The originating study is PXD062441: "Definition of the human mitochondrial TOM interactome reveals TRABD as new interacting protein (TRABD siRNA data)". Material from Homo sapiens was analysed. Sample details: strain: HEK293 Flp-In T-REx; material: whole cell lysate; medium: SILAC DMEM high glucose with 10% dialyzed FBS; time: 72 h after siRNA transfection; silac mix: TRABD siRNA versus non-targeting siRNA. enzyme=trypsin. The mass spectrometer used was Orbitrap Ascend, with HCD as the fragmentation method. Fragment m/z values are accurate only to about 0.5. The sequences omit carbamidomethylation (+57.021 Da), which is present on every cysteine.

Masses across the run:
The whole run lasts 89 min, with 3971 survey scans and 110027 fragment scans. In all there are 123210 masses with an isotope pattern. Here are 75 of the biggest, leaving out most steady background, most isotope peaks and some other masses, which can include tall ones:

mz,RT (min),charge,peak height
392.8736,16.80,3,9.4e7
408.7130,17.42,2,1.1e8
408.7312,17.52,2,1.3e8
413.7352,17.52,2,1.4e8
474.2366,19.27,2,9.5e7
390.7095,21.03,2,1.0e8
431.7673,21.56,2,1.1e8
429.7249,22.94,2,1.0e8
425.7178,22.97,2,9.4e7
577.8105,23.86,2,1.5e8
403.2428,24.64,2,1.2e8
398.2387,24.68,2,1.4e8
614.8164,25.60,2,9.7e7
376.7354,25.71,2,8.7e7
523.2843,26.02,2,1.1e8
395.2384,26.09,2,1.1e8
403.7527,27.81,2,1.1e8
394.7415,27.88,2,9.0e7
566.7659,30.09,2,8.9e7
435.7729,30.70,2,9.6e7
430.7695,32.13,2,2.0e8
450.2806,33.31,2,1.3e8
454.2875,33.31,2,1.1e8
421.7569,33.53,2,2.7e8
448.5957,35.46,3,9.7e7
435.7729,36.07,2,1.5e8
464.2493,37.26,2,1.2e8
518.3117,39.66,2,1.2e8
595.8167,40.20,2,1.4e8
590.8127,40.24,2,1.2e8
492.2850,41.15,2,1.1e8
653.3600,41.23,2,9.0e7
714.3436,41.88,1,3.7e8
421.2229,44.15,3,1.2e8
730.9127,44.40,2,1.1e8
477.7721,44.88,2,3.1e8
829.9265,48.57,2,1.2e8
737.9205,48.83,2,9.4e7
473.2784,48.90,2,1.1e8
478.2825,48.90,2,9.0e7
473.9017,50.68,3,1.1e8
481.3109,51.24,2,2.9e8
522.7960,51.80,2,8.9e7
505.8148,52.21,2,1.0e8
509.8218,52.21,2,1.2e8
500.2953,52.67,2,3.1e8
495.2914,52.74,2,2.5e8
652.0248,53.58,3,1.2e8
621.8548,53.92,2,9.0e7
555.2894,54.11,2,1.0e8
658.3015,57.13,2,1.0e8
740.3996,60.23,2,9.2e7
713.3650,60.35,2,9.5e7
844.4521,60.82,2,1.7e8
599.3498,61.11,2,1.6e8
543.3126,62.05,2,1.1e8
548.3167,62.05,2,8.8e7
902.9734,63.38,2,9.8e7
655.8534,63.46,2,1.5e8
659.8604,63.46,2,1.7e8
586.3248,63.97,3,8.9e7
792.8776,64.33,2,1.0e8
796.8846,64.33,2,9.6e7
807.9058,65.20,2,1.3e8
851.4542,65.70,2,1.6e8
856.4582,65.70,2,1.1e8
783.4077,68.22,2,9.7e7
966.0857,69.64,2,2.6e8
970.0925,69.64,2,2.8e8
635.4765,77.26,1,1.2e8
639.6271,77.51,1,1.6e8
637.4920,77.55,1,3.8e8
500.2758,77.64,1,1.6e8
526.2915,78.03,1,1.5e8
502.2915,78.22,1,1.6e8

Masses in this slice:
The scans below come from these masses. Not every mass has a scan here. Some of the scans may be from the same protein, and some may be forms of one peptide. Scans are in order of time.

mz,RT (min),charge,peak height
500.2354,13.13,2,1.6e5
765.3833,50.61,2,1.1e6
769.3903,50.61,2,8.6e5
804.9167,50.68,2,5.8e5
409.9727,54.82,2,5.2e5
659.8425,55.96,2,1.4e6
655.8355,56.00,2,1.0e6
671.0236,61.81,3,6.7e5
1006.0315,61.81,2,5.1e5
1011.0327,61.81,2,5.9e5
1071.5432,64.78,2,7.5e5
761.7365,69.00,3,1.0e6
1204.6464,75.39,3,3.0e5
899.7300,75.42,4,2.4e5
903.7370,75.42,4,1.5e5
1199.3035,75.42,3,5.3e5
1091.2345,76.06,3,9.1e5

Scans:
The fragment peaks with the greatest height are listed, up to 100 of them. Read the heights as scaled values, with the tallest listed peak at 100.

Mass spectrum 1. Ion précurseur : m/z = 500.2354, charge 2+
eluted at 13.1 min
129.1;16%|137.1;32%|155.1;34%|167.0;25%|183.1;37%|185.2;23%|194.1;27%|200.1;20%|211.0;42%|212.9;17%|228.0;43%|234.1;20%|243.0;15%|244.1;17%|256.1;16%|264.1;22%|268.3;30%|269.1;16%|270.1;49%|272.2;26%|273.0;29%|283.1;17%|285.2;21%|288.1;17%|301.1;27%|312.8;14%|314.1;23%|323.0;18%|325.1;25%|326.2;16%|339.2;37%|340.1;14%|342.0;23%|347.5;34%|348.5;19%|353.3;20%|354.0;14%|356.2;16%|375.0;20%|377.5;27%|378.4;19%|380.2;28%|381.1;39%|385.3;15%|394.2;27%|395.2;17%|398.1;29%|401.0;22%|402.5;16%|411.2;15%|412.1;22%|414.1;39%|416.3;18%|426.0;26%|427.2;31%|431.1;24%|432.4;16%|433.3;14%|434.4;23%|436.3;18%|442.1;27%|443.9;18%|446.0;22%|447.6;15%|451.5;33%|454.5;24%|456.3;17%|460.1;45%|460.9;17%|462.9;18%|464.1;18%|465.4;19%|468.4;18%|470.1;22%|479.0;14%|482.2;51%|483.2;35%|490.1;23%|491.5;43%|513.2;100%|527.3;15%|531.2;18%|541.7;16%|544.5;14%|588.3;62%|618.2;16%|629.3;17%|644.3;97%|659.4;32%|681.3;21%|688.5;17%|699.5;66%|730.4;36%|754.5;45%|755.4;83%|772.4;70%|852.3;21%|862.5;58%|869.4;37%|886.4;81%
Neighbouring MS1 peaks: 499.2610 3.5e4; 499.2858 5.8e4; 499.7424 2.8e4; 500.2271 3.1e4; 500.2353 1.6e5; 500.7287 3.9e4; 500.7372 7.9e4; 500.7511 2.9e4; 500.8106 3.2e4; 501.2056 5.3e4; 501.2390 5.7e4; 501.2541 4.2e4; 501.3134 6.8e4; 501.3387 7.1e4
ID: LNQMDQDK[Label:13C(6)15N(2)]
Confidence: confident
Ions assigned: 137.1: y1-18 | 155.1: y1 | 200.1: a2 | 211.0: b2-17 | 228.0: b2 | 270.1: y2 | 339.2: b3-17 | 356.2: b3 | 398.1: y3 | 443.9: y7(2+) | 491.5: prec-18(2+) | 513.2: y4 | 644.3: y5 | 730.4: b6 | 772.4: y6 | 886.4: y7

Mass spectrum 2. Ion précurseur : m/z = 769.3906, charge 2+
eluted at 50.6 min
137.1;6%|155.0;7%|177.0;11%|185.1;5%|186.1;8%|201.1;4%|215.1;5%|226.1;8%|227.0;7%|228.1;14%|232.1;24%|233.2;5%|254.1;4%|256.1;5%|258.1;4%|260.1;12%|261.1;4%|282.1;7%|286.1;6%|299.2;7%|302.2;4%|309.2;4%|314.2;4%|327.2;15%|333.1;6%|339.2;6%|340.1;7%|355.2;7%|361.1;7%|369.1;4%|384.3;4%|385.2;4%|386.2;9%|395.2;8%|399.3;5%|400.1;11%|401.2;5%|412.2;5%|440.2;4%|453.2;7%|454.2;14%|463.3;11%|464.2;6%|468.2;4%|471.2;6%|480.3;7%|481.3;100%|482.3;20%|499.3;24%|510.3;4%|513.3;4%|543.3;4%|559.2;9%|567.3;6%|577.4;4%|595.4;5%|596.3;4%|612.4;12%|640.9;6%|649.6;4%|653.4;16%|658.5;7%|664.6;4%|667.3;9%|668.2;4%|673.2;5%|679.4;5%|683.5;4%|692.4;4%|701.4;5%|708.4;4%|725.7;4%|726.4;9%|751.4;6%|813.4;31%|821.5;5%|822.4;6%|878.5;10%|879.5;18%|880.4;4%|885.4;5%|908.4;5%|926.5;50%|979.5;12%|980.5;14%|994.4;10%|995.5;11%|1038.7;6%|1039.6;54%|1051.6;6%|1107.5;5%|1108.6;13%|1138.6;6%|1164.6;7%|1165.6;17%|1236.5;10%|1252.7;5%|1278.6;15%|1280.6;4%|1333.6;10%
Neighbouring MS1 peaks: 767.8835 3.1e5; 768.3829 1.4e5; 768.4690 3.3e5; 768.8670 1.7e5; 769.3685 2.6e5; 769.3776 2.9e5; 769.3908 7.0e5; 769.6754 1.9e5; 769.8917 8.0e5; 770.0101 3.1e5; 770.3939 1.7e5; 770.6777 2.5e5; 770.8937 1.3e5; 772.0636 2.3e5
ID: GDINVLLCGDPGTAK[Label:13C(6)15N(2)]
Confidence: confident
Ions assigned: 137.1: y1-18 | 226.1: y2 | 286.1: b3 | 309.2: y3-18 | 327.2: y3 or y7(2+) | 384.3: y4 | 400.1: b4 | 463.3: y5-18 | 481.3: y5 | 499.3: b5 | 595.4: b6-17 | 596.3: y6 | 612.4: b6 | 653.4: y7 | 708.4: b7-17 | 813.4: y8 | 908.4: y9-18 | 926.5: y9 | 1039.6: y10 | 1138.6: y11 | 1252.7: y12

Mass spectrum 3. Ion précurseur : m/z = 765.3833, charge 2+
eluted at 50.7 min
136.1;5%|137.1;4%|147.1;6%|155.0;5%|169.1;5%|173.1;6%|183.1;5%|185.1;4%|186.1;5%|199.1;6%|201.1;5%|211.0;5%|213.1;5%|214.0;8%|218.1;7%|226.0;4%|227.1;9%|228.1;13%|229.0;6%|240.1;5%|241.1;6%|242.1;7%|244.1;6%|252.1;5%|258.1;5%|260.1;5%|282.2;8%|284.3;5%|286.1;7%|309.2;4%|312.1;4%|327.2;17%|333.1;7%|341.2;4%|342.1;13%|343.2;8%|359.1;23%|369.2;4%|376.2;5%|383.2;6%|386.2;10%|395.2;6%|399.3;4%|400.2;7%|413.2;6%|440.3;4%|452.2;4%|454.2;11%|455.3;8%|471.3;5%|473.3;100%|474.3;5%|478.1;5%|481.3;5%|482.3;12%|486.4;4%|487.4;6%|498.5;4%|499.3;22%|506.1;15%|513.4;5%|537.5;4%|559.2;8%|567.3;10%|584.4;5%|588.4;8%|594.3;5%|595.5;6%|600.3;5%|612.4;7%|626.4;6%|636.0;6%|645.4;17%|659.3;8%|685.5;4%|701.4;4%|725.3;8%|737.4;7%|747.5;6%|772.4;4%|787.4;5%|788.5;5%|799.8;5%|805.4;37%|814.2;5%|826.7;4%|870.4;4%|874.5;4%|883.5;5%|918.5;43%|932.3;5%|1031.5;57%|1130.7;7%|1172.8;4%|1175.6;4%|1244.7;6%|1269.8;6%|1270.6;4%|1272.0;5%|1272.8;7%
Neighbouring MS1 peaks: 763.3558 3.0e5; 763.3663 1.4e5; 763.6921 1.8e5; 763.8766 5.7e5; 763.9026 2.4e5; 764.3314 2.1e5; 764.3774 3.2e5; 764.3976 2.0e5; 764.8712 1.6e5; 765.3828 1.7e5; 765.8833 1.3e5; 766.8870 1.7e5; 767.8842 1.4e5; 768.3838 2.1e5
Compared with scan 2, this peptide measures about 8.01 Da lighter. The peaks in common include that scan's b3, b4, b5 and b6. Moved by the same mass: scan 2's y2 to 218.1, y4 to 376.2, y5 to 473.3, y6 to 588.4, y7 to 645.4.
ID: GDINVLLCGDPGTAK
Confidence: confident
Ions assigned: 147.1: y1 | 155.0: b2-18 | 173.1: b2 | 218.1: y2 | 258.1: a3 | 286.1: b3 | 359.1: y4-17 | 376.2: y4 | 383.2: b4-17 | 400.2: b4 | 471.3: a5 | 473.3: y5 | 474.3: y5 isotope | 481.3: b5-18 | 482.3: b5-17 | 499.3: b5 | 584.4: a6 | 588.4: y6 | 594.3: b6-18 | 612.4: b6 | 645.4: y7 | 787.4: y8-18 | 805.4: y8 | 918.5: y9 | 1031.5: y10 | 1130.7: y11 | 1244.7: y12

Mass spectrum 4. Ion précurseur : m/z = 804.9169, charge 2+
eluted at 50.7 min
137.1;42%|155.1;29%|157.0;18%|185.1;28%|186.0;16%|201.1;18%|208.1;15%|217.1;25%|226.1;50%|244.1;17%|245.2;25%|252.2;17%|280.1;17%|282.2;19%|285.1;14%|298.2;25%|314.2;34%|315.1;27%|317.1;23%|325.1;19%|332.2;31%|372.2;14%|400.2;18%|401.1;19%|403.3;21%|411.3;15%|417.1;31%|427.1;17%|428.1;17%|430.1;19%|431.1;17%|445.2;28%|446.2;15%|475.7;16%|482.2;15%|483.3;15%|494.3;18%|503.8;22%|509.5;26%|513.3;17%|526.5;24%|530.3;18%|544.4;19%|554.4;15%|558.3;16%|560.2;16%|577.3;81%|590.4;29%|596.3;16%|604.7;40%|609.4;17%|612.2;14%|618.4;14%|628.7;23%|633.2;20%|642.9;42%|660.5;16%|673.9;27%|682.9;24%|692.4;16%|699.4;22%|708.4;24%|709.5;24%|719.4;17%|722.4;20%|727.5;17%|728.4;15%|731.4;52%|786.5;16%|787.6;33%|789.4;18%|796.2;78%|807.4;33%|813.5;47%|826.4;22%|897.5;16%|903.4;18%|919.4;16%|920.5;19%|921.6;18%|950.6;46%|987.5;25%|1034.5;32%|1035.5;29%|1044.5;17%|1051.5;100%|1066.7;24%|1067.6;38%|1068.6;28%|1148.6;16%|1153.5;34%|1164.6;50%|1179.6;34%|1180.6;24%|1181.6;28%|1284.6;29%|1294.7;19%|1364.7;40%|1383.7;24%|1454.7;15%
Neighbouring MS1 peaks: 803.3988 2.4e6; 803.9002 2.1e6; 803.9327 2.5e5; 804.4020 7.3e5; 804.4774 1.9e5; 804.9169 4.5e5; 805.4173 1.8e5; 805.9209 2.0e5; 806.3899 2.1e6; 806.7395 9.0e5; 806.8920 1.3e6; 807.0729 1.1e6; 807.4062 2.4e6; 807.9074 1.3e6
ID: FPSLLTHNENMVAK[Label:13C(6)15N(2)]
Confidence: confident
Ions assigned: 137.1: y1-18 | 155.1: y1 | 208.1: y2-18 | 217.1: a2 | 226.1: y2 | 245.2: b2 | 314.2: b3-18 | 325.1: y3 | 332.2: b3 | 427.1: b4-18 | 445.2: b4 | 526.5: y9(2+) | 530.3: a5 | 558.3: b5 | 577.3: b10(2+) | 642.9: b11(2+) | 682.9: y12(2+) | 699.4: y6 | 731.4: y13(2+) | 796.2: prec-18(2+) | 813.5: y7 | 950.6: y8 | 1051.5: y9 | 1153.5: b10 | 1164.6: y10 | 1284.6: b11 | 1364.7: y12 | 1383.7: b12 | 1454.7: b13

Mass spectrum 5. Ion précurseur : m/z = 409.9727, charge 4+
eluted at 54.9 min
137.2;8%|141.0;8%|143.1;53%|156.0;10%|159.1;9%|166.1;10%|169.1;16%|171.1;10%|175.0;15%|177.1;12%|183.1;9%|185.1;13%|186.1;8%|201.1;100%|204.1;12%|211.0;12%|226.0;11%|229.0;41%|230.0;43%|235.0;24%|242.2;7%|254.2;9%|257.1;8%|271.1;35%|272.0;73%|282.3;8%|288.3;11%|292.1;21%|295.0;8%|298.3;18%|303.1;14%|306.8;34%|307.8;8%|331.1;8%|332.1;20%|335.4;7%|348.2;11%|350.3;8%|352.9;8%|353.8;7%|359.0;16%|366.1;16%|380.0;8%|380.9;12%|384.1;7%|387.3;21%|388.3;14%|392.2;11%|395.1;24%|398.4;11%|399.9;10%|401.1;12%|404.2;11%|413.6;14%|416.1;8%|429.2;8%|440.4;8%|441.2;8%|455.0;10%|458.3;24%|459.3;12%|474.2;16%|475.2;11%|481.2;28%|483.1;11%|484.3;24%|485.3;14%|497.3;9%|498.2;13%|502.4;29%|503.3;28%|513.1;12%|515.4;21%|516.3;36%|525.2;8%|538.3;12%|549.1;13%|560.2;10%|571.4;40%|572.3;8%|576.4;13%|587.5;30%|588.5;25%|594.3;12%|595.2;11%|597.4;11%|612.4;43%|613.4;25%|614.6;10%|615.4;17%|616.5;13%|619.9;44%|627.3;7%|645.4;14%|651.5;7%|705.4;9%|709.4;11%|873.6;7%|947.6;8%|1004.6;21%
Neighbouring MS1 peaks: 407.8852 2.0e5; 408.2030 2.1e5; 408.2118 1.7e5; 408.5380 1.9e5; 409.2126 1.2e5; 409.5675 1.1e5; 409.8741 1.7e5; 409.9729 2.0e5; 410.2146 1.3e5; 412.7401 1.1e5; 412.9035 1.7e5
ID: unidentified

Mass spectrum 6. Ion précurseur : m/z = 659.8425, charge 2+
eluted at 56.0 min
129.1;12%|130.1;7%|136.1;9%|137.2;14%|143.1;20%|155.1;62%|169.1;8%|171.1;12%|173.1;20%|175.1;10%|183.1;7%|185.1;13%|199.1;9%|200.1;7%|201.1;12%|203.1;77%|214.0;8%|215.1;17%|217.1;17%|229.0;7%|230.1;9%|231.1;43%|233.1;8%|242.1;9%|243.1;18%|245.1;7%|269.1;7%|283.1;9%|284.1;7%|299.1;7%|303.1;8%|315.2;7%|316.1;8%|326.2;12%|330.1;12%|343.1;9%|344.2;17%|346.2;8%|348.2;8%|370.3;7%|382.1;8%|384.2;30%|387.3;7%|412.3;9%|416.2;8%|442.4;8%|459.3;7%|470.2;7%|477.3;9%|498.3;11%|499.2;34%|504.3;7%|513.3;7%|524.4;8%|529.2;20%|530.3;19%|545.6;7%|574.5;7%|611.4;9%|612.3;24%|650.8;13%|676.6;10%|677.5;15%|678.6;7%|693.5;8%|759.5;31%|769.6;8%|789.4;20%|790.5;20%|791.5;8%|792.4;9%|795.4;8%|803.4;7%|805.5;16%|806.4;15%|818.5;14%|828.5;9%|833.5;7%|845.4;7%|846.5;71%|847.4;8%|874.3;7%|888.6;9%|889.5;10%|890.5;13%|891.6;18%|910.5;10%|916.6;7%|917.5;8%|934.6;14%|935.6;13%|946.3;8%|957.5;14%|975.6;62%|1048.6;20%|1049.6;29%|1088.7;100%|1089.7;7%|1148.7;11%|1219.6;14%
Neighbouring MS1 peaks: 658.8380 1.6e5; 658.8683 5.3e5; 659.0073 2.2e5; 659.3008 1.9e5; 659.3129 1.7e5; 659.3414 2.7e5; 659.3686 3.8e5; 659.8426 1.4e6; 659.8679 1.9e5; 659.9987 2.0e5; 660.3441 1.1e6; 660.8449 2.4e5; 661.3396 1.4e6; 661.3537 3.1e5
ID: VMLESFIDTQK[Label:13C(6)15N(2)]
Confidence: confident
Ions assigned: 137.2: y1-18 | 155.1: y1 | 203.1: a2 | 231.1: b2 | 283.1: y2 | 316.1: a3 | 326.2: b3-18 | 344.2: b3 | 384.2: y3 | 499.2: y4 | 612.3: y5 | 650.8: prec-18(2+) | 759.5: y6 | 792.4: a7 | 803.4: b7-17 | 846.5: y7 | 847.4: y7 isotope | 917.5: b8-18 | 975.6: y8 | 1088.7: y9 | 1089.7: y9 isotope | 1219.6: y10

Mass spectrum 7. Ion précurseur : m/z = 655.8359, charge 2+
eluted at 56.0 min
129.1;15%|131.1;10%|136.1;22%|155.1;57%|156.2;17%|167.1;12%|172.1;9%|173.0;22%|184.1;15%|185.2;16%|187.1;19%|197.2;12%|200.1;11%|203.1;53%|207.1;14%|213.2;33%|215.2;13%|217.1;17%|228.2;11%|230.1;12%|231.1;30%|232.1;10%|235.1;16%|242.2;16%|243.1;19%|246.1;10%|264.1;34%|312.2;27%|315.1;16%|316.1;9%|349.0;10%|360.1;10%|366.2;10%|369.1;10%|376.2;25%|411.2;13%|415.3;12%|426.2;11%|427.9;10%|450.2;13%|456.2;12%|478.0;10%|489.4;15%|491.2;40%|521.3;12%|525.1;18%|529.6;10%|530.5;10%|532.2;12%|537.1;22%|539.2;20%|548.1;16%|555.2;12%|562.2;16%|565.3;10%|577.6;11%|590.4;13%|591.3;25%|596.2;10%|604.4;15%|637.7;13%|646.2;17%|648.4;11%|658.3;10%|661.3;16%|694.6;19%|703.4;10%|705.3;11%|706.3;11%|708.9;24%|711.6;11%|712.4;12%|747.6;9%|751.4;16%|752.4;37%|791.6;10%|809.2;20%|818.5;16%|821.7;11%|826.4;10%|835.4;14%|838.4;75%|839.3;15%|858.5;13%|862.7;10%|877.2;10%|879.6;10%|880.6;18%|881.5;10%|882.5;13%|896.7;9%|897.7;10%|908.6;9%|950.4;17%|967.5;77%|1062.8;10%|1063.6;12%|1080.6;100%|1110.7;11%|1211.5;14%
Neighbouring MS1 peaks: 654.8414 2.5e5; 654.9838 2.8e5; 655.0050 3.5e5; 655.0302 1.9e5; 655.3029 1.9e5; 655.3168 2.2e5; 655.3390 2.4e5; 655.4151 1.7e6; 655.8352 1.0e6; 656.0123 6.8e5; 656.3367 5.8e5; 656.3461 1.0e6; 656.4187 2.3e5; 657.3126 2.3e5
Relative to scan 6, the neutral mass is about 8.01 Da lighter. Recurring here: scan 6's b2. Moved by the same mass: that scan's y3 to 376.2, y4 to 491.2, y5 to 604.4, y6 to 751.4, y7 to 838.4.
ID: VMLESFIDTQK
Confidence: confident
Ions assigned: 129.1: y1-18 | 203.1: a2 | 213.2: b2-18 | 231.1: b2 | 376.2: y3 | 491.2: y4 | 604.4: y5 | 751.4: y6 | 838.4: y7 | 839.3: y7 isotope | 950.4: y8-17 | 967.5: y8 | 1080.6: y9 | 1211.5: y10

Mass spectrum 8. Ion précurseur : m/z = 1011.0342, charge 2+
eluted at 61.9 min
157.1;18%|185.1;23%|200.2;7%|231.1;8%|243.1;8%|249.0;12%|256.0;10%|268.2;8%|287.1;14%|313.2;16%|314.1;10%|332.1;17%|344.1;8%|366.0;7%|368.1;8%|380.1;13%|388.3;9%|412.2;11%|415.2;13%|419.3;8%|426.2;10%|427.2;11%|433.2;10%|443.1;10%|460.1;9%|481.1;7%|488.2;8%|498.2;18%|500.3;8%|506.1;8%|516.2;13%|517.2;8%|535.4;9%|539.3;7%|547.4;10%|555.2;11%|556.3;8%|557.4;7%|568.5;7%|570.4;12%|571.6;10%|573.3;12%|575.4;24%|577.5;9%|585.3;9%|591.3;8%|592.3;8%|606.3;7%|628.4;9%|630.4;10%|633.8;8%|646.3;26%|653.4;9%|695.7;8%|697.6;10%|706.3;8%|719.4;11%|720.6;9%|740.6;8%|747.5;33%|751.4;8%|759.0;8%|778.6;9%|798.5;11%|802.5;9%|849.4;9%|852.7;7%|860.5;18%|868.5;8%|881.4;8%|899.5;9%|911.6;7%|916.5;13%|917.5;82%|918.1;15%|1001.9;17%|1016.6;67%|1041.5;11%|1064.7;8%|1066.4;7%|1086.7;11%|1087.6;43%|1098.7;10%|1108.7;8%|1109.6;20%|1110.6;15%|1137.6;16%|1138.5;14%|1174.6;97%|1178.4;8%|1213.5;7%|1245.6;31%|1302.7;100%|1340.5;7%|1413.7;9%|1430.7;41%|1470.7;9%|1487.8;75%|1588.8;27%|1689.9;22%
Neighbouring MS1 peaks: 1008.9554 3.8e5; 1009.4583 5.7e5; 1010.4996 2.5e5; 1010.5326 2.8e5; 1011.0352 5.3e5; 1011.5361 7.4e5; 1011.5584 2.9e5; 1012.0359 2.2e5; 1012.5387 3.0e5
ID: AIFTTGQGASAVGLTAYVQR[Label:13C(6)15N(4)]
Confidence: confident
Ions assigned: 157.1: a2 | 185.1: y1 or b2 | 313.2: y2 | 332.1: b3 | 412.2: y3 | 415.2: b4-18 | 433.2: b4 | 516.2: b5-18 | 573.3: b6-18 | 575.4: y4 | 591.3: b6 | 628.4: y5-18 | 646.3: y5 | 719.4: b7 | 747.5: y6 | 860.5: y7 | 899.5: y8-18 | 917.5: y8 | 1001.9: prec-18(2+) | 1016.6: y9 | 1087.6: y10 | 1174.6: y11 | 1245.6: y12 | 1302.7: y13 | 1413.7: y14-17 | 1430.7: y14 | 1470.7: y15-17 | 1487.8: y15 | 1588.8: y16 | 1689.9: y17

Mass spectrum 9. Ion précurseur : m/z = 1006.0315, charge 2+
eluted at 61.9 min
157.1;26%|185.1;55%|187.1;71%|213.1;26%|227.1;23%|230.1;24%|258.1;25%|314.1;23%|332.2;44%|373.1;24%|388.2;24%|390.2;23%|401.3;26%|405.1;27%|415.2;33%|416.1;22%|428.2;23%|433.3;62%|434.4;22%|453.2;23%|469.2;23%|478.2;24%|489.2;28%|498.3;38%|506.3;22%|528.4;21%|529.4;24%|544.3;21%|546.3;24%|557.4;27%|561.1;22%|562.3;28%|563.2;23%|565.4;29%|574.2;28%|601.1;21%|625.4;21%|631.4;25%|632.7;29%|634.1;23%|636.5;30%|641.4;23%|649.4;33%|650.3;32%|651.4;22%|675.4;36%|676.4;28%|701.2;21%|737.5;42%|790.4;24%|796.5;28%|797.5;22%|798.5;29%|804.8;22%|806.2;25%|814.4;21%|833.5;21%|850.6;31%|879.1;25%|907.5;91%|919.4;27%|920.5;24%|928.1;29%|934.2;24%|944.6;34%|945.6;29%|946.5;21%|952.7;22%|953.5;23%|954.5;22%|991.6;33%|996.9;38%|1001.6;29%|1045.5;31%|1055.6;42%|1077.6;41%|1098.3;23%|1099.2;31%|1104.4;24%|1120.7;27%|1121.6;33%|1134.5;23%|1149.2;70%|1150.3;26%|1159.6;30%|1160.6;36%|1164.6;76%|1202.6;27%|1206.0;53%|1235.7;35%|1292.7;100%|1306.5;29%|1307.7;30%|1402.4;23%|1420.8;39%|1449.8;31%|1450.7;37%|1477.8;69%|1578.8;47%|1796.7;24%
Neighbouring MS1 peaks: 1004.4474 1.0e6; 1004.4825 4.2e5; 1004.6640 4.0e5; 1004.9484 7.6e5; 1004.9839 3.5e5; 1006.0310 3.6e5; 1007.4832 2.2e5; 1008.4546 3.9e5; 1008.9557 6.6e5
Relative to scan 8, the neutral mass is about 10.01 Da lighter. The peaks in common include scan 8's b3 and b4. Shifted by that mass: that scan's y4 to 565.4, y5 to 636.5, y6 to 737.5, y7 to 850.6, y8 to 907.5.
ID: AIFTTGQGASAVGLTAYVQR
Confidence: confident
Ions assigned: 157.1: a2 or y1-18 | 185.1: b2 | 332.2: b3 | 415.2: b4-18 | 433.3: b4 | 434.4: b4 isotope | 506.3: a5 | 565.4: y4 | 636.5: y5 | 737.5: y6 | 833.5: y7-17 | 850.6: y7 | 907.5: y8 | 996.9: prec-18(2+) | 1077.6: y10 | 1104.4: b12 | 1164.6: y11 | 1235.7: y12 | 1292.7: y13 | 1420.8: y14 | 1477.8: y15 | 1578.8: y16

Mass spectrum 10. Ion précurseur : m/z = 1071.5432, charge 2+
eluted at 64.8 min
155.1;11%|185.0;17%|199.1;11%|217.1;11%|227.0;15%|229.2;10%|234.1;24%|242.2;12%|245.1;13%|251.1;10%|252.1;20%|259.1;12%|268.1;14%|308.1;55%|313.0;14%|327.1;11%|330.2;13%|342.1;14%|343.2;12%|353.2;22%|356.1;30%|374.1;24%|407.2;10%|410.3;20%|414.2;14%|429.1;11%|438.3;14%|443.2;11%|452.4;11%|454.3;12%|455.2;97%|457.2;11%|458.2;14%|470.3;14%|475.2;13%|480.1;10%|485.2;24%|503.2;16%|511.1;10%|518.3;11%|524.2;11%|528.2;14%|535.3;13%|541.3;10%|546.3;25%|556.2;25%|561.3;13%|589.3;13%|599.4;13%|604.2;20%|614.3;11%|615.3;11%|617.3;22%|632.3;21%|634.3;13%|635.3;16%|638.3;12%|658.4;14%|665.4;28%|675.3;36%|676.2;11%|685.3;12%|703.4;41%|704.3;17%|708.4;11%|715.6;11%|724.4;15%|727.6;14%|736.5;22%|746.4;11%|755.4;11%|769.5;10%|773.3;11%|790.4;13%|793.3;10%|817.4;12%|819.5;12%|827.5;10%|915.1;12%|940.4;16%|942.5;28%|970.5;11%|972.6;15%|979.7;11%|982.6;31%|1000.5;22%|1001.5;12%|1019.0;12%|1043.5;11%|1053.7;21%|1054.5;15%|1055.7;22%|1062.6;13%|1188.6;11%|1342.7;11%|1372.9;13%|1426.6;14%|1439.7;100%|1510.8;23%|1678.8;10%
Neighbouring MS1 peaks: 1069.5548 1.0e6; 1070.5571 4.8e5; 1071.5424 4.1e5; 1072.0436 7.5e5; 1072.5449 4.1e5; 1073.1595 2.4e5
ID: FPEEEAPSTVLSQNLFTPK[Label:13C(6)15N(2)]
Confidence: confident
Ions assigned: 155.1: y1 | 217.1: a2 | 227.0: b2-18 | 234.1: y2-18 | 245.1: b2 | 252.1: y2 | 353.2: y3 | 356.1: b3-18 | 374.1: b3 | 475.2: a4 | 485.2: b4-18 | 503.2: b4 | 604.2: a5 | 614.3: b5-18 | 632.3: b5 | 675.3: a6 | 685.3: b6-18 | 703.4: b6 | 704.3: b6 isotope | 942.5: y8 | 1055.7: y9 | 1062.6: prec-18(2+) | 1342.7: y12 | 1439.7: y13 | 1510.8: y14

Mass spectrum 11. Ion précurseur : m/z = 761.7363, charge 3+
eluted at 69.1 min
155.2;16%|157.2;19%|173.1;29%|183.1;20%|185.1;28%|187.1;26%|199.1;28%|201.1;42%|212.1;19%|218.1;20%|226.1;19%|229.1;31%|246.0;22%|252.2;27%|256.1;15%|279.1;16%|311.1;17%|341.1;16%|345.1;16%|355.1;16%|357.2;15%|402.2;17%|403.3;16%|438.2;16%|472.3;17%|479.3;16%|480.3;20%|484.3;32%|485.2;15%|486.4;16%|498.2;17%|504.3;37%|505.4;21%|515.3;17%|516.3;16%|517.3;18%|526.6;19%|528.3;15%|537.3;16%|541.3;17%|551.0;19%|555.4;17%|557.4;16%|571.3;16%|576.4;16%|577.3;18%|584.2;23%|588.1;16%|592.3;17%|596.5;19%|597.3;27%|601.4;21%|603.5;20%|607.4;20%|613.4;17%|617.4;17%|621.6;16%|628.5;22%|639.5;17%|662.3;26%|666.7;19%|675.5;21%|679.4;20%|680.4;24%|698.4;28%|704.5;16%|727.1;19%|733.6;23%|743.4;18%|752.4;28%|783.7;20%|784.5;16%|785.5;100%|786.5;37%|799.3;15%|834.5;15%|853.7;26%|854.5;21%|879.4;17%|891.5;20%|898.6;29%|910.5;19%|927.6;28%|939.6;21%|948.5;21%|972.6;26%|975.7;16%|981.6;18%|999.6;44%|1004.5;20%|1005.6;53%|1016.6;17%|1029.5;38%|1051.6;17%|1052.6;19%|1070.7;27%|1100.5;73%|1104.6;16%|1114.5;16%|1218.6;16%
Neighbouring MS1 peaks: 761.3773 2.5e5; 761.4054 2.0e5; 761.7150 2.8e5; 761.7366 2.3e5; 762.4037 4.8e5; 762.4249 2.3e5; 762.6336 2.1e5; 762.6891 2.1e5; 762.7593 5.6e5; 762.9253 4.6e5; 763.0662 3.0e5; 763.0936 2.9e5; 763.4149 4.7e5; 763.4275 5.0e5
ID: FVTHVSDWGALATISTLEAVR[Label:13C(6)15N(4)]
Confidence: confident
Ions assigned: 185.1: y1 | 229.1: b2-18 | 484.3: y4 | 515.3: b9(2+) | 551.0: b10(2+) | 592.3: y11(2+) | 597.3: y5 | 607.4: b11(2+) | 698.4: y6 | 785.5: y7 | 898.6: y8 | 981.6: y9-18 | 999.6: y9 | 1029.5: b9 | 1070.7: y10 | 1100.5: b10

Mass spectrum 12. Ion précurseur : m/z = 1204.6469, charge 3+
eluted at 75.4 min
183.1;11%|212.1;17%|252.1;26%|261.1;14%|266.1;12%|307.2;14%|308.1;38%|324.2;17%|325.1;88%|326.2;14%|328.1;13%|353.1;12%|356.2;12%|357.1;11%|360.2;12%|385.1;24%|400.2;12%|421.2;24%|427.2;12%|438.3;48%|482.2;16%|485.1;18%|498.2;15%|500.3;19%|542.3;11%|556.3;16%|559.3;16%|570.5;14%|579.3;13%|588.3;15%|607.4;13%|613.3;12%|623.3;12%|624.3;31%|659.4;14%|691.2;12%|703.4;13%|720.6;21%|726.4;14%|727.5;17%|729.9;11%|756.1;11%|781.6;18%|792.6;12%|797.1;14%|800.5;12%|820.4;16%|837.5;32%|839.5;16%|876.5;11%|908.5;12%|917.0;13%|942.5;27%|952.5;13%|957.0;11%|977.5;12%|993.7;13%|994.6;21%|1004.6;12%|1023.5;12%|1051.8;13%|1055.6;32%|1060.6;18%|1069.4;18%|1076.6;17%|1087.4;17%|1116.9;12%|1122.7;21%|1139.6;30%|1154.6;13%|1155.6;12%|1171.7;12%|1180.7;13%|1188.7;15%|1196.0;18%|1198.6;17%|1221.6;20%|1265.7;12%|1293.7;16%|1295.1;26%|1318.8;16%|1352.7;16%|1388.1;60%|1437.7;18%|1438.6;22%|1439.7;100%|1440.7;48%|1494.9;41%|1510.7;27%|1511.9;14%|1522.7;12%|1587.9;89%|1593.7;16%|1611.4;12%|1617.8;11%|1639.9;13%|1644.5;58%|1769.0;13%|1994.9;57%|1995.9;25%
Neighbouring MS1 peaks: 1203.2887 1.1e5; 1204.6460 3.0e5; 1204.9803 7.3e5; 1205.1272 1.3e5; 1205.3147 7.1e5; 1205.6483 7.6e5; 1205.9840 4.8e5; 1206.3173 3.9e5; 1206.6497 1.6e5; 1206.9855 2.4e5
Compared with scan 10, this peptide measures about 1469.85 Da heavier. Recurring here: that scan's y2, y3, y8, y9, y13 and y14.
ID: NPILWNVADVVIK[Label:13C(6)15N(2)]FPEEEAPSTVLSQNLFTPK[Label:13C(6)15N(2)]
Confidence: confident
Ions assigned: 212.1: b2 | 252.1: y2 | 307.2: b3-18 or y5(2+) | 308.1: b3-17 | 325.1: b3 | 353.1: y3 | 421.2: b4-17 | 438.3: b4 | 500.3: y4 | 607.4: b5-17 | 613.3: y5 | 624.3: b5 | 720.6: y13(2+) | 727.5: y6 | 756.1: y14(2+) | 820.4: b7-17 or y15(2+) | 837.5: b7 | 908.5: b8 | 942.5: y8 | 1023.5: b9 | 1051.8: b18(2+) | 1055.6: y9 | 1087.4: b19(2+) | 1122.7: b10 | 1139.6: y20(2+) | 1154.6: y10 | 1196.0: y21(2+) | 1221.6: b11 | 1295.1: y23(2+) | 1352.7: y24(2+) | 1388.1: y25(2+) | 1437.7: y26(2+) | 1439.7: y13 | 1440.7: y13 isotope | 1494.9: y27(2+) | 1510.7: y14 | 1587.9: y28(2+) | 1617.8: b14 | 1639.9: y15 | 1644.5: y29(2+) | 1769.0: y16 | 1994.9: y18 | 1995.9: y18 isotope

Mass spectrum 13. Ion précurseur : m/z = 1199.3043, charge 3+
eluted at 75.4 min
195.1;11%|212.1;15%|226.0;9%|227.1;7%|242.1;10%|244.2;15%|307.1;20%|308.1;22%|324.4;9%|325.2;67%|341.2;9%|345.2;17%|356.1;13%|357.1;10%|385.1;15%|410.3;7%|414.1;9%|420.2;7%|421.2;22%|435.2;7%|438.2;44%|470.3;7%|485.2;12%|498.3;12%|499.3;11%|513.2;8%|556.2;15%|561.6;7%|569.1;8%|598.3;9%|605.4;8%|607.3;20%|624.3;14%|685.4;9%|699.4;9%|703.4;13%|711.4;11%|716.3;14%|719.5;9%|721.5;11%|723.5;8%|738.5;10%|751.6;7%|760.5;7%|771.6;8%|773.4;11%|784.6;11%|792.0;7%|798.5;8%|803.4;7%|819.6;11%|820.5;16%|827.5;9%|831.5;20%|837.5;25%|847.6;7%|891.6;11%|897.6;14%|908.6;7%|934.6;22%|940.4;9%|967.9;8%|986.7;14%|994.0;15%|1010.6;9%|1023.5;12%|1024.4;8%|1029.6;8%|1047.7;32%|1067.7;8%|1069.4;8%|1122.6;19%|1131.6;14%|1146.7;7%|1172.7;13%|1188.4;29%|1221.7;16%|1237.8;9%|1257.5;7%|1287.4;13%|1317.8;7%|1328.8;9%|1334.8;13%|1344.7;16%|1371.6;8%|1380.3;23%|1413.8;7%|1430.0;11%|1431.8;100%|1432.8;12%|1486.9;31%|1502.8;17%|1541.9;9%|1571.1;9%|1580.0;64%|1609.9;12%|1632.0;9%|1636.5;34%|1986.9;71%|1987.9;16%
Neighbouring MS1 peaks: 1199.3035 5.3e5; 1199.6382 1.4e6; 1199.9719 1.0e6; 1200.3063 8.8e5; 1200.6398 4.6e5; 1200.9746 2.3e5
Compared with scan 12, this peptide measures about 16.03 Da lighter. Recurring here: scan 12's b3, b4, b5, b7, b8, b9, b10 and b11. Moved by the same mass, divided by the ion's charge: scan 12's y21(2+) to 1188.4, y23(2+) to 1287.4, y24(2+) to 1344.7, y25(2+) to 1380.3, y26(2+) to 1430.0.
ID: NPILWNVADVVIKFPEEEAPSTVLSQNLFTPK
Confidence: confident
Ions assigned: 195.1: b2-17 | 212.1: b2 | 244.2: y2 | 307.1: b3-18 | 308.1: b3-17 | 325.2: b3 | 345.2: y3 | 410.3: a4 | 420.2: b4-18 | 421.2: b4-17 | 438.2: b4 | 605.4: y5 | 607.3: b5-17 | 624.3: b5 | 719.5: y6 | 738.5: b6 | 819.6: b7-18 or y22-18(3+) | 820.5: b7-17 | 837.5: b7 | 847.6: y7 | 908.6: b8 | 934.6: y8 | 994.0: y18(2+) | 1023.5: b9 | 1024.4: b9 isotope | 1029.6: y9-18 | 1047.7: y9 or b18(2+) | 1067.7: y19(2+) | 1122.6: b10 | 1131.6: y20(2+) or b20(2+) | 1146.7: y10 | 1188.4: y21(2+) | 1221.7: b11 | 1237.8: y22(2+) | 1287.4: y23(2+) | 1334.8: y12 or b12 | 1344.7: y24(2+) | 1380.3: y25(2+) | 1413.8: y13-18 | 1430.0: y26(2+) | 1431.8: y13 | 1432.8: y13 isotope | 1486.9: y27(2+) | 1502.8: y14 | 1580.0: y28(2+) | 1609.9: b14 | 1632.0: y15 | 1636.5: y29(2+) | 1986.9: y18 | 1987.9: y18 isotope

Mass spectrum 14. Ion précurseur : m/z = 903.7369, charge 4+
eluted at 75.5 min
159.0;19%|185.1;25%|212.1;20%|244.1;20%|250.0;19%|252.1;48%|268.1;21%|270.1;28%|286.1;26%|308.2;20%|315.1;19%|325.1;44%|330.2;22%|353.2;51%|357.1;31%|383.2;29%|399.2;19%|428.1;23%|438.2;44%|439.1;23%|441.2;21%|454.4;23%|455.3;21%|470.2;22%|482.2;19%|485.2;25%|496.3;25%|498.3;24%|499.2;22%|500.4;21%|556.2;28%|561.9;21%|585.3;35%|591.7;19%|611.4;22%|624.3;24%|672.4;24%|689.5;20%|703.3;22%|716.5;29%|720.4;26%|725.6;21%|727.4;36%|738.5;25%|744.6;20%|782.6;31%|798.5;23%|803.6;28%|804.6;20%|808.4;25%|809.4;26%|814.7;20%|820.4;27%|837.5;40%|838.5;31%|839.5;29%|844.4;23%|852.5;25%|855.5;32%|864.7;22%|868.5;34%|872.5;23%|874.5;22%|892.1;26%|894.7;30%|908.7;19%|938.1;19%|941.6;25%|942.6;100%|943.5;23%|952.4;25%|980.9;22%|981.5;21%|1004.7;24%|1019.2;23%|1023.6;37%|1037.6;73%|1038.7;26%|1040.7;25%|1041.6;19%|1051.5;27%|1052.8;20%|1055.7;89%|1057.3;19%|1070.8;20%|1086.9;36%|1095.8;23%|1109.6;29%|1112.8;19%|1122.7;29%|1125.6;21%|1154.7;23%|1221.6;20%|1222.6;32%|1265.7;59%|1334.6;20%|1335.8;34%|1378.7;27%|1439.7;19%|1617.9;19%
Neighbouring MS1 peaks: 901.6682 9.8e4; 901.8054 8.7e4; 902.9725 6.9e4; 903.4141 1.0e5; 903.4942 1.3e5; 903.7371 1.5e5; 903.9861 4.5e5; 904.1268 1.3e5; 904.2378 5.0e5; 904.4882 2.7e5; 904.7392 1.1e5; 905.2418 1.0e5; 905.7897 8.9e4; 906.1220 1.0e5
Same neutral mass as scan 12, at another charge and at about the same time. The peaks in common include scan 12's b19(2+), y2, y3, y6, y8, y9, y10 and y13.
ID: NPILWNVADVVIK[Label:13C(6)15N(2)]FPEEEAPSTVLSQNLFTPK[Label:13C(6)15N(2)]
Confidence: confident
Ions assigned: 159.0: immonium W | 212.1: b2 | 252.1: y2 | 308.2: b3-17 | 325.1: b3 | 353.2: y3 | 438.2: b4 | 482.2: y4-18 | 624.3: b5 | 720.4: b6-18 or y13(2+) | 727.4: y6 | 738.5: b6 | 809.4: b14(2+) or a7 | 820.4: b7-17 or y15(2+) | 837.5: b7 | 855.5: y7 | 908.7: b8 | 942.6: y8 | 943.5: y8 isotope | 1023.6: b9 | 1051.5: b18(2+) | 1055.7: y9 | 1086.9: b19(2+) | 1122.7: b10 | 1154.7: y10 | 1221.6: b11 | 1334.6: b12 | 1335.8: b24(2+) | 1439.7: y13 | 1617.9: b14

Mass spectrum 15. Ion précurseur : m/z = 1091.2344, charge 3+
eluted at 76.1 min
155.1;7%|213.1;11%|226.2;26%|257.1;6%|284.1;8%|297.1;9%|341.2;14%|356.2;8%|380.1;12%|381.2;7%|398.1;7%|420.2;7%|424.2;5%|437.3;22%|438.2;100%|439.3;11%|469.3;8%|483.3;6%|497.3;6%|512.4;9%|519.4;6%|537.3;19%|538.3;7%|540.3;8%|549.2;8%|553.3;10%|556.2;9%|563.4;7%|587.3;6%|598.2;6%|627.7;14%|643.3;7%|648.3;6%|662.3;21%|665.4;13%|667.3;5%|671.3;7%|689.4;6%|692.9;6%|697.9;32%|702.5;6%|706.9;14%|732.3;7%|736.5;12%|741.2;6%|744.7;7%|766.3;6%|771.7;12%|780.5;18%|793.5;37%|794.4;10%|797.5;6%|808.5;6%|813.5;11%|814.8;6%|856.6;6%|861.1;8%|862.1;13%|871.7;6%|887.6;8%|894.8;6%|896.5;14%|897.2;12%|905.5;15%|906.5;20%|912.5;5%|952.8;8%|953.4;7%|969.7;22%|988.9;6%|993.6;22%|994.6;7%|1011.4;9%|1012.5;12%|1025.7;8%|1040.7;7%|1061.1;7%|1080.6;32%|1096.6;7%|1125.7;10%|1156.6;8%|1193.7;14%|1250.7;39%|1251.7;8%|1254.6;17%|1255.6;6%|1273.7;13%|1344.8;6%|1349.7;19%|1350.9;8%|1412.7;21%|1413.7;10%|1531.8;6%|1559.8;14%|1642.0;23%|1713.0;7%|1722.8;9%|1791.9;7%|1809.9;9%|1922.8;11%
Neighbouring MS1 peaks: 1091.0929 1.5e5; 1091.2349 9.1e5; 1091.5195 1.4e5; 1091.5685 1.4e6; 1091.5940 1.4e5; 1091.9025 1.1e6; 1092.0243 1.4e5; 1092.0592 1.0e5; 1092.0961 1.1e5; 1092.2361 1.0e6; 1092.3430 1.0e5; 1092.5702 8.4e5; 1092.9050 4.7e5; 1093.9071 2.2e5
ID: ASLDR[Label:13C(6)15N(4)]PFTNLESAFYSIVGLSSLGAQVPDAK[Label:13C(6)15N(2)]
Confidence: confident
Ions assigned: 155.1: y1 | 226.2: y2 | 341.2: y3 | 420.2: y4-18 | 438.2: y4 | 439.3: y4 isotope | 497.3: y10(2+) | 537.3: y5 | 538.3: y5 isotope | 553.3: b5 | 563.4: b10(2+) | 627.7: b11(2+) | 648.3: y6-17 | 665.4: y6 | 671.3: b12(2+) | 697.9: b13-18(2+) | 706.9: b13(2+) | 736.5: y7 | 780.5: b14(2+) or b7-17 | 793.5: y8 | 794.4: y8 isotope | 797.5: b7 | 862.1: b15(2+) | 896.5: b16-18(2+) | 905.5: b16(2+) | 906.5: y9 | 993.6: y10 | 994.6: y10 isotope | 1011.4: b18(2+) | 1012.5: b9 | 1080.6: y11 | 1096.6: b20(2+) | 1125.7: b10 | 1193.7: y12 | 1250.7: y13 | 1251.7: y13 isotope | 1254.6: b11 | 1255.6: b11 isotope | 1349.7: y14 | 1350.9: y14 isotope | 1412.7: b13 | 1413.7: b13 isotope | 1559.8: b14 | 1713.0: y17 | 1722.8: b15 | 1791.9: b16-18 | 1809.9: b16

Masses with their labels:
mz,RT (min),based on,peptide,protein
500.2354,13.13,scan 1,LNQMDQDK[Label:13C(6)15N(2)],MCM2
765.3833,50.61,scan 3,GDINVLLCGDPGTAK,MCM2
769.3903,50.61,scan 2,GDINVLLCGDPGTAK[Label:13C(6)15N(2)],MCM2
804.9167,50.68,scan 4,FPSLLTHNENMVAK[Label:13C(6)15N(2)],RPL10A
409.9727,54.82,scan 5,unlabelled,-
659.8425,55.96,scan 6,VMLESFIDTQK[Label:13C(6)15N(2)],MCM2
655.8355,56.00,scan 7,VMLESFIDTQK,MCM2
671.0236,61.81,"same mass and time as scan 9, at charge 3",AIFTTGQGASAVGLTAYVQR,MCM2
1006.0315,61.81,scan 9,AIFTTGQGASAVGLTAYVQR,MCM2
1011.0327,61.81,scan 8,AIFTTGQGASAVGLTAYVQR[Label:13C(6)15N(4)],MCM2
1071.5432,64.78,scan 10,FPEEEAPSTVLSQNLFTPK[Label:13C(6)15N(2)],RPN2
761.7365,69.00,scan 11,FVTHVSDWGALATISTLEAVR[Label:13C(6)15N(4)],CREG1
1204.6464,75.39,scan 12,NPILWNVADVVIK[Label:13C(6)15N(2)]FPEEEAPSTVLSQNLFTPK[Label:13C(6)15N(2)],RPN2
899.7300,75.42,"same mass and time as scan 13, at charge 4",NPILWNVADVVIKFPEEEAPSTVLSQNLFTPK,RPN2
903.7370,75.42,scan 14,NPILWNVADVVIK[Label:13C(6)15N(2)]FPEEEAPSTVLSQNLFTPK[Label:13C(6)15N(2)],RPN2
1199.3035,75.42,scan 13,NPILWNVADVVIKFPEEEAPSTVLSQNLFTPK,RPN2
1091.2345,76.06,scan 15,ASLDR[Label:13C(6)15N(4)]PFTNLESAFYSIVGLSSLGAQVPDAK[Label:13C(6)15N(2)],RPN2

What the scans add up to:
- Scans 1, 2, 3, 6, 7, 8 and 9: 4 peptides of DNA replication licensing factor MCM2 (MCM2, P49736). These scans cover residues 515-529, 543-562, 735-742 and 797-807 of its 904 residues.
- Scans 10, 12, 13, 14 and 15: 3 peptides of Dolichyl-diphosphooligosaccharide--protein glycosyltransferase subunit 2 (RPN2, P04844). These scans cover residues 39-69 and 492-523 of its 631 residues.